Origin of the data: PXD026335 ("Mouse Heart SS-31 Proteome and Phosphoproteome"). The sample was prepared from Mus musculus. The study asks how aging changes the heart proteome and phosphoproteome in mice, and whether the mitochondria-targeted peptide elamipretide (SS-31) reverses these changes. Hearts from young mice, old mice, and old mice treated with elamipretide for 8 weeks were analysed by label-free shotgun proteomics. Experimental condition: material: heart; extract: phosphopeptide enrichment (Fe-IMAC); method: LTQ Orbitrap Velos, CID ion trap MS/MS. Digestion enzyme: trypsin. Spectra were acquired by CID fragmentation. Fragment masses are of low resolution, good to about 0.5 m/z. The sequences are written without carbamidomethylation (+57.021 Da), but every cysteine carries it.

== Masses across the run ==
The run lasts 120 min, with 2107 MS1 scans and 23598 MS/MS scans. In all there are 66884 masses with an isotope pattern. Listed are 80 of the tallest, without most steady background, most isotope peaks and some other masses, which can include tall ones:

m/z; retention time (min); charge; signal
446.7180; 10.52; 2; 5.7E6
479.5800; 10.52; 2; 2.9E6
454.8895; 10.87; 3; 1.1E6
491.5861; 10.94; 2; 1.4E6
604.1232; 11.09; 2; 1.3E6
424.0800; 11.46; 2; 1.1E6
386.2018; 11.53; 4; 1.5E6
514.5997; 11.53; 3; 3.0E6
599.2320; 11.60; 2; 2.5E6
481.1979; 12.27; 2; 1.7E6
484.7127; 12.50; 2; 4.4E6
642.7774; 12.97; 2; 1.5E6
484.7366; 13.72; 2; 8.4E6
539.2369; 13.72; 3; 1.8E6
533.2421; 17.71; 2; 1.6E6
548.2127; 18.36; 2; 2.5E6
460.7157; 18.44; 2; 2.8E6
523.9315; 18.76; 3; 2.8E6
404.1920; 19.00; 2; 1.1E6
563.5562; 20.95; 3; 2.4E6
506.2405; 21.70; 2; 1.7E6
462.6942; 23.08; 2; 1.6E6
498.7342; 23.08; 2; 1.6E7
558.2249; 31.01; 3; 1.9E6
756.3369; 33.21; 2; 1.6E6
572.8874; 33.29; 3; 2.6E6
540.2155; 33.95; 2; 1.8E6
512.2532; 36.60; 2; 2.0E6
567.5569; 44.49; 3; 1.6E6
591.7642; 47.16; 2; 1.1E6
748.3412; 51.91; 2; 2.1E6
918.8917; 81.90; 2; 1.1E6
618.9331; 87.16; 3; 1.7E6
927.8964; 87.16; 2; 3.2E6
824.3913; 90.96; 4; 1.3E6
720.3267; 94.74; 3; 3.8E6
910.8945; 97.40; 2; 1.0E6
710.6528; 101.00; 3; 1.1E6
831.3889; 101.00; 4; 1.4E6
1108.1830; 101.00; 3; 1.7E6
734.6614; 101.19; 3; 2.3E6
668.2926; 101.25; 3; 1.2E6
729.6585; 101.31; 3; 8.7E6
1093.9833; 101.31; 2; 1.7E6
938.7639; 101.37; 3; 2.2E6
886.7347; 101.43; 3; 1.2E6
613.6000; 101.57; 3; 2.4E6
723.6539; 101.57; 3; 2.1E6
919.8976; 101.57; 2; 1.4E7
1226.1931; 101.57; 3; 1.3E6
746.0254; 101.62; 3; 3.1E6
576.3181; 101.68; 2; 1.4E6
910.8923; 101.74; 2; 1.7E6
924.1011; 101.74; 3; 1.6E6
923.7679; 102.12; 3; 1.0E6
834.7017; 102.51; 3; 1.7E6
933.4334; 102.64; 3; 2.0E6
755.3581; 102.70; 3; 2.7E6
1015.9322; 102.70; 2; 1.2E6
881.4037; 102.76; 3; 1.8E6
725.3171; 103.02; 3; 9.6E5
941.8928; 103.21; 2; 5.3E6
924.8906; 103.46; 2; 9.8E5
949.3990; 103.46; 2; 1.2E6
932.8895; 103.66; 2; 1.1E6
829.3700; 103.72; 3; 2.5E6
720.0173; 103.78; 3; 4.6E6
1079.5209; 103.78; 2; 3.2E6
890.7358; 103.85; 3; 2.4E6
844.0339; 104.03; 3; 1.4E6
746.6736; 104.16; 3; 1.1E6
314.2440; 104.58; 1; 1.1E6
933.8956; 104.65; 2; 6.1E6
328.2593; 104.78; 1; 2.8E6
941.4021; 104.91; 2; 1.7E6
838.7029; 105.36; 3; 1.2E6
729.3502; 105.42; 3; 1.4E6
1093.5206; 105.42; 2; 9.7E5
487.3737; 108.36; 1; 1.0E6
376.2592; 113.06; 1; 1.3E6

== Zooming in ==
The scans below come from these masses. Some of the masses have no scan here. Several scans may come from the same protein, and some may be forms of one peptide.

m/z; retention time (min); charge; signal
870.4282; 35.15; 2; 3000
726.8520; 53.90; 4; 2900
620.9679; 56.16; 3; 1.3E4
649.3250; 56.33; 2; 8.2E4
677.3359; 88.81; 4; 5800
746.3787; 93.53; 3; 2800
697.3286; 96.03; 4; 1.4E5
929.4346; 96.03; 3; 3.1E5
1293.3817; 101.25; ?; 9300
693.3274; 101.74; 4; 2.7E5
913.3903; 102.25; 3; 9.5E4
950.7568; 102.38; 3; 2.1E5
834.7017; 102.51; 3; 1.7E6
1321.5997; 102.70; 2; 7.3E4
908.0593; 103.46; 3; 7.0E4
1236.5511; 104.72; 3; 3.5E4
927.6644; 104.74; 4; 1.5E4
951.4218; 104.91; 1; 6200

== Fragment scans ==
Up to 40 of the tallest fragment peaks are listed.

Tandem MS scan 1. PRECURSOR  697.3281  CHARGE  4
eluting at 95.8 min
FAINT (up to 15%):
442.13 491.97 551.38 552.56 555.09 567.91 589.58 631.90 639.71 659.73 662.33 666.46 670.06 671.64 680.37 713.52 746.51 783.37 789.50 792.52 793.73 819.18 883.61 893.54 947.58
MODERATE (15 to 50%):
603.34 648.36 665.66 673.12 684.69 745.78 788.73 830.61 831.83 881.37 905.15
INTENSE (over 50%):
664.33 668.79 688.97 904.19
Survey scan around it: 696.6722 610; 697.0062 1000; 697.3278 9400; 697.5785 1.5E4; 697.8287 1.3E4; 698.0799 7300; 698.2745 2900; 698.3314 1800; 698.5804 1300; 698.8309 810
Peptide matches: {"KRIEGGSSNVFS(ph)M(ox)FEQTQIQEFK": "possible, 45%", "KRIEGGSS(ph)NVFSM(ox)FEQTQIQEFK": "unlikely, 30%", "KRIEGGS(ph)SNVFSM(ox)FEQTQIQEFK": "unlikely, 20%"}
Fragment ions under the best match:
664.33  y5
673.12  p-H3PO4^4+
745.78  b13^2+
551.38  y4
589.58  b15^3+
883.61  b15^2+
819.18  b14^2+
947.58  b16^2+
671.64  b12^2+
893.54  y7
792.52  y6

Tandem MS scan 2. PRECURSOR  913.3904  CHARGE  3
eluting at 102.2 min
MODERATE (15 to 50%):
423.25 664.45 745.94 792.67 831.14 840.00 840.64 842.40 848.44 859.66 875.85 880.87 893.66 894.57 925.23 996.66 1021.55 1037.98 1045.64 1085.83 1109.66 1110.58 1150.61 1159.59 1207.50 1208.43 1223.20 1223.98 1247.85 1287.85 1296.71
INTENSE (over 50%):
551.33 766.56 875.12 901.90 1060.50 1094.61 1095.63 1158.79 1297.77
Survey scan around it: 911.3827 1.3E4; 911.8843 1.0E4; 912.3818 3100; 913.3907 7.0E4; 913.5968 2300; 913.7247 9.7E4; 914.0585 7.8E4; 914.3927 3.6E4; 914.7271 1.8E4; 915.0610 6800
Peptide matches: {"RIEGGS(ph)S(ph)NVFSM(ox)FEQTQIQEFK": "likely, 75%", "RIEGGS(ph)SNVFS(ph)M(ox)FEQTQIQEFK": "unlikely, 15%", "RIEGGSS(ph)NVFS(ph)M(ox)FEQTQIQEFK": "unlikely, 10%"}
Fragment ions under the best match:
1094.61  b18^2+
1060.50  b9
1297.77  y10
766.56  y12^2+
551.33  y4
1158.79  b19^2+
1223.20  b20^2+
893.66  y7
840.00  y13^2+
1109.66  b19-H3PO4^2+ or b10-H3PO4
1207.50  b10
1045.64  b18-H3PO4^2+
1296.71  b21^2+
1150.61  y9
664.45  y5
1021.55  y8
745.94  b13-H3PO4^2+
1037.98  b17^2+
1247.85  b21-H3PO4^2+
880.87  p-H3PO4^3+
859.66  b14^2+
423.25  y3
925.23  b16-H3PO4^2+
1085.83  b18-H2O^2+ or b18-NH3^2+
1287.85  b21-H2O^2+
831.14  y13-H2O^2+

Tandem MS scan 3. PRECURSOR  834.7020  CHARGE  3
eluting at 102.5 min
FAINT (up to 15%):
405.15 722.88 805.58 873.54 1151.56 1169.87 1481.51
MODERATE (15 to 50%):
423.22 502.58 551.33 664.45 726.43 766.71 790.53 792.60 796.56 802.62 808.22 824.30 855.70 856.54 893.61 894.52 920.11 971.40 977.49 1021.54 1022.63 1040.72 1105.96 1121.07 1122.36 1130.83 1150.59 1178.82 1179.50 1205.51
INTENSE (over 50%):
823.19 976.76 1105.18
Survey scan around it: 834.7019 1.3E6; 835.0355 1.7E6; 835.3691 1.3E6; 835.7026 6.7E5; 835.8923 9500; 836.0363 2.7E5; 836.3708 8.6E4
Peptide matches: {"IEGGSS(ph)NVFSM(ox)FEQTQIQEFK": "possible, 50%", "IEGGS(ph)SNVFSM(ox)FEQTQIQEFK": "possible, 45%"}
Fragment ions under the best match:
976.76  b17^2+
1105.18  b19^2+
796.56  b14-H2O^2+
766.71  y12^2+
664.45  y5
551.33  y4
893.61  y7
855.70  b15^2+
920.11  b16^2+
1178.82  b20^2+
971.40  b9
726.43  b8-H3PO4
1021.54  y8
1040.72  b18^2+
1205.51  b11
1130.83  y19^2+
894.52  y7 M+1
792.60  y6
1150.59  y9
423.22  y3
873.54  b9-H3PO4
1481.51  b13
722.88  y11^2+
805.58  b14^2+
1151.56  y9 M+1

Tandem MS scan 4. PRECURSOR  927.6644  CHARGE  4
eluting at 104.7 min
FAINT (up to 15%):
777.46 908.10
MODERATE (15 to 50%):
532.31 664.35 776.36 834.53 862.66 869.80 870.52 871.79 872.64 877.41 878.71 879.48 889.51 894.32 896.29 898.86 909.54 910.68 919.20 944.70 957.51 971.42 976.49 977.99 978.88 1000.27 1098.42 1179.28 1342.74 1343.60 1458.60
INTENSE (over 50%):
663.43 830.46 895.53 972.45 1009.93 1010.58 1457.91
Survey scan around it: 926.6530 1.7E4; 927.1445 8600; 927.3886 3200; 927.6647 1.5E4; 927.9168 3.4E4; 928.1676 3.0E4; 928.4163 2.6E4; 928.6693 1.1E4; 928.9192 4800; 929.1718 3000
Peptide matches: {"IEGGSS(ph)NVFSM(ox)FEQTQIQEFKEAFTIMDQNR": "unlikely, 25%", "IEGGS(ph)SNVFSM(ox)FEQTQIQEFKEAFTIMDQNR": "unlikely, 25%", "IEGGSSNVFS(ph)M(ox)FEQTQIQEFKEAFTIMDQNR": "unlikely, 5%", "none of these": "possible, 45%"}
Fragment ions under the best match:
663.43  y5
776.36  y6
1342.74  b23^2+
664.35  y5 M+1
532.31  y4
877.41  y7
976.49  b17^2+
971.42  b9
777.46  y6 M+1

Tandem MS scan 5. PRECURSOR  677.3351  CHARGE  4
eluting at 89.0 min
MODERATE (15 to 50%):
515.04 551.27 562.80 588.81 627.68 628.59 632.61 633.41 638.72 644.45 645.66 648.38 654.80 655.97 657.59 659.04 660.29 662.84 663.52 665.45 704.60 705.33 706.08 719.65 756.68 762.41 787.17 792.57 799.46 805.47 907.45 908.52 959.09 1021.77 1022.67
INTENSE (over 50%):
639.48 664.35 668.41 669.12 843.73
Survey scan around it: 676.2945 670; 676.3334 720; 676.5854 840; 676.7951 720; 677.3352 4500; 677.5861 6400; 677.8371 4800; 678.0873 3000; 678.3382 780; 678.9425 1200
Peptide matches: {"KRIEGGSSNVFSM(ox)FEQTQIQEFK": "probable, 90%"}
Fragment ions:
664.35  y5
843.73  b15^2+
1021.77  y8 or b18^2+
515.04  b10^2+
562.80  b15^3+
705.33  b13^2+
719.65  b19^3+
665.45  y5 M+1
551.27  y4
792.57  y6
907.45  b16^2+

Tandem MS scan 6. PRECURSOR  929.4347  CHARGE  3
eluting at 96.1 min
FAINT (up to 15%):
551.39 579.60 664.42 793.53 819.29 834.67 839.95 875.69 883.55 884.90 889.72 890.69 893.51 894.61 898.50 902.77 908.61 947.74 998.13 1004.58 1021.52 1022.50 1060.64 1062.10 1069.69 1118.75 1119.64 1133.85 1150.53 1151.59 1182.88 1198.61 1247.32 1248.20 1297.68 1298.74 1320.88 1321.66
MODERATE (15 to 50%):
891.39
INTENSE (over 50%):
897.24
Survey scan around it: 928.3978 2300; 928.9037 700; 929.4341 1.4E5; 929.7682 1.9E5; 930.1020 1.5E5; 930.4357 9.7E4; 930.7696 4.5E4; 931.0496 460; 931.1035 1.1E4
Peptide matches: {"KRIEGGS(ph)SNVFSM(ox)FEQTQIQEFK": "possible, 45%", "KRIEGGSS(ph)NVFSM(ox)FEQTQIQEFK": "possible, 40%", "KRIEGGSSNVFS(ph)M(ox)FEQTQIQEFK": "unlikely, 10%"}
Fragment ions under the best match:
897.24  p-H3PO4^3+
1150.53  y9
883.55  b15^2+
1021.52  y8
893.51  y7
1297.68  y10
551.39  y4
898.50  b16-H3PO4^2+
1133.85  b20-H3PO4^2+
1062.10  b18^2+
1069.69  b19-H3PO4^2+
664.42  y5
894.61  y7 M+1
1022.50  y8 M+1
1151.59  y9 M+1
834.67  b15-H3PO4^2+
1004.58  y8-NH3
839.95  y13^2+
998.13  b17^2+
579.60  b11-H3PO4^2+
1298.74  y10 M+1

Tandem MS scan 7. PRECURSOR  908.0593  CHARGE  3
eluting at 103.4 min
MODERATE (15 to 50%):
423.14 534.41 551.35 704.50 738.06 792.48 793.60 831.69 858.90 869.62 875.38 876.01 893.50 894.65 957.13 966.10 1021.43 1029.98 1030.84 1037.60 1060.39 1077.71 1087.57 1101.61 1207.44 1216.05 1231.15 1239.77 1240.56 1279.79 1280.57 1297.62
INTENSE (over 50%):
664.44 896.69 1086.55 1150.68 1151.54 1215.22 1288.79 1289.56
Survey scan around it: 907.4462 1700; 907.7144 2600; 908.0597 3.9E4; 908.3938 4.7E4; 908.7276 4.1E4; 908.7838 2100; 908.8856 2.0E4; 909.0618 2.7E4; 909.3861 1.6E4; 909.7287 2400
Relative to scan 5, the neutral mass is about 15.84 Da heavier. Recurring here: scan 5's y4, y5 and y6.
Peptide matches: {"RIEGGS(ph)S(ph)NVFSMFEQTQIQEFK": "likely, 80%", "RIEGGSS(ph)NVFS(ph)MFEQTQIQEFK": "unlikely, 10%", "RIEGGS(ph)SNVFS(ph)MFEQTQIQEFK": "unlikely, 10%"}
Fragment ions under the best match:
1150.68  y9 or b19^2+
1086.55  b18^2+
1215.22  b20^2+
1288.79  b21^2+
664.44  y5
893.50  y7
1029.98  b17^2+
1101.61  b19-H3PO4^2+
551.35  y4
966.10  b16^2+
792.48  y6
1207.44  b10
704.50  b12-H2O^2+
1060.39  b9
1297.62  y10
1239.77  b21-H3PO4^2+
957.13  b16-H2O^2+
831.69  y13^2+
1037.60  b18-H3PO4^2+
423.14  y3
894.65  y7 M+1
793.60  y6 M+1
738.06  b13-H3PO4^2+

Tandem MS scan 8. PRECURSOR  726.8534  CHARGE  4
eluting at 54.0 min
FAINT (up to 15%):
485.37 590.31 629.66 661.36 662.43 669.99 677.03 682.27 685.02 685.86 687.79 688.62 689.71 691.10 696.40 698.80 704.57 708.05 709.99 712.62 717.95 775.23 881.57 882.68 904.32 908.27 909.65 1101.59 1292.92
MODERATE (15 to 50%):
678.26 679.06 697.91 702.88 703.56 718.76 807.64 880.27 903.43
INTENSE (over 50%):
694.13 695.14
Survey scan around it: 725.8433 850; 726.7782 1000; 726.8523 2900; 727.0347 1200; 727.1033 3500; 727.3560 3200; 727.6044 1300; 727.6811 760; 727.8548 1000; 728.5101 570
Peptide matches: {"S(ph)PTQAPPPPARKESFDSQSLINNQSK": "unlikely, 35%", "SPTQAPPPPARKES(ph)FDSQSLINNQSK": "unlikely, 25%", "SPTQAPPPPARKESFDS(ph)QSLINNQSK": "unlikely, 20%", "none of these": "unlikely, 20%"}
Fragment ions under the best match:
903.43  y8
703.56  y6
590.31  y5
704.57  y6 M+1
661.36  b7-H3PO4
691.10  y12^2+ or b19-H2O^3+
904.32  y8 M+1

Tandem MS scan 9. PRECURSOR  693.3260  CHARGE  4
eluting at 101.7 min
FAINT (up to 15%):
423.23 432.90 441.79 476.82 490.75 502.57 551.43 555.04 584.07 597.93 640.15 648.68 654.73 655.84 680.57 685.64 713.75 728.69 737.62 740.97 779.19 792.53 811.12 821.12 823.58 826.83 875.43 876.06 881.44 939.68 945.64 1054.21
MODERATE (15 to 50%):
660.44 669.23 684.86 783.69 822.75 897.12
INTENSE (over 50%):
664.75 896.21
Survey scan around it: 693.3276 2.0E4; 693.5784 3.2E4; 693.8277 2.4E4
Relative to scan 5, this peptide measures about 63.96 Da heavier. Shared peaks include scan 5's y6. Shifted by that mass, divided by the ion's charge: scan 5's b13^2+ to 737.62, b16^2+ to 939.68, b19^3+ to 740.97.
Peptide matches: {"KRIEGGSSNVFS(ph)MFEQTQIQEFK": "possible, 55%", "KRIEGGSS(ph)NVFSMFEQTQIQEFK": "unlikely, 25%", "KRIEGGS(ph)SNVFSMFEQTQIQEFK": "unlikely, 20%"}
Fragment ions under the best match:
660.44  b17^3+
822.75  y13-H3PO4^2+
669.23  p-H3PO4^4+
783.69  b20^3+
737.62  b13^2+
826.83  b15-H3PO4^2+ or b21^3+
811.12  b14^2+
1054.21  b18^2+
740.97  b19^3+
939.68  b16^2+
792.53  y6
423.23  y3

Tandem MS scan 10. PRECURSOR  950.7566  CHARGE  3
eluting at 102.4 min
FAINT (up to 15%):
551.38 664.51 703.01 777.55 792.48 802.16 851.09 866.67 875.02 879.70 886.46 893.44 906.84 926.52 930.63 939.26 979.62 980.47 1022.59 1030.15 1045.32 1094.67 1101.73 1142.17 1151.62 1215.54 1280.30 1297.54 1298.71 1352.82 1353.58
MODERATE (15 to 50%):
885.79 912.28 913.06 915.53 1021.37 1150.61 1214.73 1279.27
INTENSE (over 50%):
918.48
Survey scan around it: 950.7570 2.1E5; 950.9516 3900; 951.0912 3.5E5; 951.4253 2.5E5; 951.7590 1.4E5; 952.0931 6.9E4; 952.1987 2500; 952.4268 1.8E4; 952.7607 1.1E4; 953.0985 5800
Peptide matches: {"KRIEGGS(ph)SNVFS(ph)MFEQTQIQEFK": "unlikely, 35%", "KRIEGGSS(ph)NVFS(ph)MFEQTQIQEFK": "unlikely, 35%", "KRIEGGS(ph)S(ph)NVFSMFEQTQIQEFK": "unlikely, 20%"}
Fragment ions under the best match:
918.48  p-H3PO4^3+
1150.61  y9
1214.73  b20^2+
915.53  b15^2+
1279.27  b21^2+
1151.62  y9 M+1
1352.82  b22^2+ or y22-H2O^2+
893.44  y7
851.09  b14^2+
664.51  y5
930.63  b16-H3PO4^2+
551.38  y4
1030.15  b17^2+
1297.54  y10
979.62  b16^2+
792.48  y6
866.67  b15-H3PO4^2+
802.16  b14-H3PO4^2+
703.01  b12-H2O^2+
1101.73  b19-H3PO4^2+
1045.32  b18-H3PO4^2+
1298.71  y10 M+1

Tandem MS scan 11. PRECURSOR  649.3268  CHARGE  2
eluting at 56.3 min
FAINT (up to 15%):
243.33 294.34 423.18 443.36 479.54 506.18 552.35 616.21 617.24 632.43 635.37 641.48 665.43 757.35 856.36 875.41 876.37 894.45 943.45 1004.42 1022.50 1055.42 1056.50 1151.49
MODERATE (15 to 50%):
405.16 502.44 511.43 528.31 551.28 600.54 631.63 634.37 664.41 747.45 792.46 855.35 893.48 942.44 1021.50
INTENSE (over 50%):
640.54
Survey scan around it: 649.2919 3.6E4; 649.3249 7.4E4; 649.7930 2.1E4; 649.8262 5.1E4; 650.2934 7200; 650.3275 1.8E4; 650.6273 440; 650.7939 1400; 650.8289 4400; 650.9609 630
Against scan 5, this peptide measures about 1408.67 Da lighter. Shared peaks include scan 5's y4, y5 and y6.
Peptide matches: {"FEQTQIQEFK": "confident, 99%"}
Fragment ions:
640.54  p-H2O^2+
511.43  y8^2+
893.48  y7
664.41  y5
551.28  y4
502.44  y8-H2O^2+
1021.50  y8
747.45  b6
634.37  b5
792.46  y6
405.16  b3
1004.42  b8
423.18  y3
894.45  y7 M+1
616.21  b5-H2O
875.41  b7
1022.50  y8 M+1
665.43  y5 M+1
1151.49  b9
506.18  b4
552.35  y4 M+1
635.37  b5 M+1
294.34  y2

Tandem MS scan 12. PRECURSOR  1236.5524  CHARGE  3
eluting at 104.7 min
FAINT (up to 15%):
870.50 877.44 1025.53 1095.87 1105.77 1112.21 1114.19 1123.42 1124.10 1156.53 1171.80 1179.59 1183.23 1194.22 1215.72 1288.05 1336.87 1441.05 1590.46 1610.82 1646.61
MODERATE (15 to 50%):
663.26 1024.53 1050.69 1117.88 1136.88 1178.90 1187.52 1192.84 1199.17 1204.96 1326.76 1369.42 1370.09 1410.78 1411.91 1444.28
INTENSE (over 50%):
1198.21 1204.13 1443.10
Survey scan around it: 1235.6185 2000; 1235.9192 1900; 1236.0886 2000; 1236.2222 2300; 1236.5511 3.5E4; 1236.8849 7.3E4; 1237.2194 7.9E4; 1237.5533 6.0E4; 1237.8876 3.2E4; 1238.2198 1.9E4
Peptide matches: {"IEGGSS(ph)NVFSM(ox)FEQTQIQEFKEAFTIMDQNR": "possible, 45%", "IEGGS(ph)SNVFSM(ox)FEQTQIQEFKEAFTIMDQNR": "possible, 40%", "none of these": "unlikely, 15%"}
Fragment ions under the best match:
1443.10  y23^2+
1204.13  p-H3PO4^3+
1369.42  y22^2+
1178.90  y19^2+ or b20^2+
1187.52  b11-H2O
1117.88  y27^3+
1136.88  y28^3+
1024.53  y8
663.26  y5
1646.61  b28^2+
877.44  y7
1025.53  y8 M+1
1610.82  y13-H2O
1114.19  y18^2+

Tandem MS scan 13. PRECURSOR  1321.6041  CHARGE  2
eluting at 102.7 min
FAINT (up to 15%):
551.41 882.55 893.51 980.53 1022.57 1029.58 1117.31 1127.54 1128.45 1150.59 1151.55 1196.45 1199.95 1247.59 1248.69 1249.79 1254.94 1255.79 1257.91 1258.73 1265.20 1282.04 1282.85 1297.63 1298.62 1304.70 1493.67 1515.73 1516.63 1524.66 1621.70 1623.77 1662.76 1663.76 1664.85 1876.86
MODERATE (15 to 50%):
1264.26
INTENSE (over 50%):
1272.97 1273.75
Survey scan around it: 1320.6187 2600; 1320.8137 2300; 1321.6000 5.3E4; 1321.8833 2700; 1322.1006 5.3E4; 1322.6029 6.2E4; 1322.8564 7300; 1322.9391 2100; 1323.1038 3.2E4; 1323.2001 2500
Peptide matches: {"RIEGGSS(ph)NVFSMFEQTQIQEFK": "possible, 45%", "RIEGGS(ph)SNVFSMFEQTQIQEFK": "possible, 45%"}
Fragment ions under the best match:
1272.97  p-H3PO4^2+
1515.73  y12
1150.59  y9
1297.63  y10
1298.62  y10 M+1
1127.54  b10
1516.63  y12 M+1
1151.55  y9 M+1
1128.45  b10 M+1
882.55  b9-H3PO4
1029.58  b10-H3PO4
1621.70  b14
893.51  y7
1247.59  b12-H3PO4
1248.69  b12-H3PO4 M+1

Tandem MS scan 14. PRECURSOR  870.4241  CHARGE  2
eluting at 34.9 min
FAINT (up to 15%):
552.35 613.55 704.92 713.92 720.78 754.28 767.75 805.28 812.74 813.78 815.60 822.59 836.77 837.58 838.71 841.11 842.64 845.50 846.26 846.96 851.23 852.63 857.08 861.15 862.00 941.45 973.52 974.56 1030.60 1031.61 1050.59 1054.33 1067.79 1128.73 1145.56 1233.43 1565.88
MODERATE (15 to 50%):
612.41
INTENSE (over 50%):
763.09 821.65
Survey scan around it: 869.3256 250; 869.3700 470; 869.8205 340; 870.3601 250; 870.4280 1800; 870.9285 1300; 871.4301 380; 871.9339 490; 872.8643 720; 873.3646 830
Peptide matches: {"TNPPTQKPPS(ph)PPVSGR": "possible, 55%", "none of these": "possible, 45%"}
Fragment ions:
821.65  p-H3PO4^2+
763.09  y14^2+
612.41  y6
973.52  y9
1030.60  b10-H3PO4
861.15  p-H2O^2+
713.92  y14-H3PO4^2+
974.56  y9 M+1
1128.73  b10
613.55  y6 M+1
1565.88  b15

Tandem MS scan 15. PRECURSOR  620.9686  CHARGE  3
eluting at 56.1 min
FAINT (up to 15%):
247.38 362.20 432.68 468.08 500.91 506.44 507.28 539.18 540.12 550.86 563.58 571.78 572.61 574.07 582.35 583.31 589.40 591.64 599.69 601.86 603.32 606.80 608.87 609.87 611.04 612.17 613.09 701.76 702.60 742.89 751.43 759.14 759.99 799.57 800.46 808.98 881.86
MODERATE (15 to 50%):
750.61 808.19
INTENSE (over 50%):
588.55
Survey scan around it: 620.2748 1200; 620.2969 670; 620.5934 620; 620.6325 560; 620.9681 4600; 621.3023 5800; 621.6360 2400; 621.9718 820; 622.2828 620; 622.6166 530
Peptide matches: {"VFDPEGKGS(ph)LKADYVR": "probable, 95%"}
Fragment ions:
588.55  p-H3PO4^3+
750.61  y13^2+
808.19  y14^2+
539.18  y14^3+
701.76  y12^2+ or y13-H3PO4^2+
500.91  y13^3+
759.14  y14-H3PO4^2+
362.20  b3

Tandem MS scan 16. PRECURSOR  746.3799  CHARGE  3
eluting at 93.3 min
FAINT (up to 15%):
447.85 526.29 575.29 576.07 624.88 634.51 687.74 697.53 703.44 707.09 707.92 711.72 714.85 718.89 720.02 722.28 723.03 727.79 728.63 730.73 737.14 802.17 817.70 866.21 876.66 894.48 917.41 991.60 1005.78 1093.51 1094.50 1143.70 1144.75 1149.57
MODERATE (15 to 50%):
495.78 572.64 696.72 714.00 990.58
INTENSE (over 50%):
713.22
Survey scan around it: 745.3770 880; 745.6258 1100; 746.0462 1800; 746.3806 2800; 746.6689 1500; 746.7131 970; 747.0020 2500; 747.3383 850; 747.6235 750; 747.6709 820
Peptide matches: {"RSVS(ph)EAALAQPEGLLGTDTLK at M+1": "unlikely, 15%", "RS(ph)VSEAALAQPEGLLGTDTLK at M+1": "unlikely, 15%", "none of these": "likely, 70%"}
Fragment ions under the best match:
713.22  p-H3PO4^3+
696.72  b14-H3PO4^2+
572.64  y11^2+
1143.70  y11
1093.51  b10
802.17  b15^2+
634.51  y6
917.41  y9
447.85  b8^2+
1094.50  b10 M+1
728.63  y14^2+
894.48  b8

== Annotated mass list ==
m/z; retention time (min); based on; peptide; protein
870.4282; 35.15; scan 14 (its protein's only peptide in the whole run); TNPPTQKPPS(ph)PPVSGR (uncertain); Abi1, if the peptide is right (rests on one peptide)
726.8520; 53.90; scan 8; S(ph)PTQAPPPPARKESFDSQSLINNQSK (site uncertain); Sorbs2
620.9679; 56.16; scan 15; VFDPEGKGS(ph)LKADYVR; Myl2
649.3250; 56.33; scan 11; FEQTQIQEFK; Myl2
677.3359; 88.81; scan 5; KRIEGGSSNVFSM(ox)FEQTQIQEFK; Myl2
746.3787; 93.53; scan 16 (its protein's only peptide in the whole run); RSVS(ph)EAALAQPEGLLGTDTLK at M+1 (only a guess); Lipe, if the peptide is right (rests on one peptide)
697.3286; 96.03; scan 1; KRIEGGSSNVFS(ph)M(ox)FEQTQIQEFK (site uncertain); Myl2
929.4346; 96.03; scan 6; KRIEGGS(ph)SNVFSM(ox)FEQTQIQEFK (site uncertain); Myl2
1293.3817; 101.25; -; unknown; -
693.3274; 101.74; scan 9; KRIEGGSSNVFS(ph)MFEQTQIQEFK (site uncertain); Myl2
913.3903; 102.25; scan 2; RIEGGS(ph)S(ph)NVFSM(ox)FEQTQIQEFK (site uncertain); Myl2
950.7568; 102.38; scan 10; KRIEGGS(ph)SNVFS(ph)MFEQTQIQEFK (site uncertain); Myl2
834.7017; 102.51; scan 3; IEGGSS(ph)NVFSM(ox)FEQTQIQEFK (site uncertain); Myl2
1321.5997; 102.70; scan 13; RIEGGSS(ph)NVFSMFEQTQIQEFK (site uncertain); Myl2
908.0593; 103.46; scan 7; RIEGGS(ph)S(ph)NVFSMFEQTQIQEFK (site uncertain); Myl2
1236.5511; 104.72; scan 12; IEGGSS(ph)NVFSM(ox)FEQTQIQEFKEAFTIMDQNR (site uncertain); Myl2
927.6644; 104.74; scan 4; IEGGSS(ph)NVFSM(ox)FEQTQIQEFKEAFTIMDQNR (only a guess); Myl2, if the peptide is right
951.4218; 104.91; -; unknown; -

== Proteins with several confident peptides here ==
- Scans 1, 2, 3, 5, 6, 7, 9, 10, 11, 12, 13 and 15: 6 peptides of Myosin regulatory light chain 2, ventricular/cardiac muscle isoform (Myl2, P51667). These scans cover residues 8-40 and 105-120 of its 166 residues. Scan 4 may belong here too.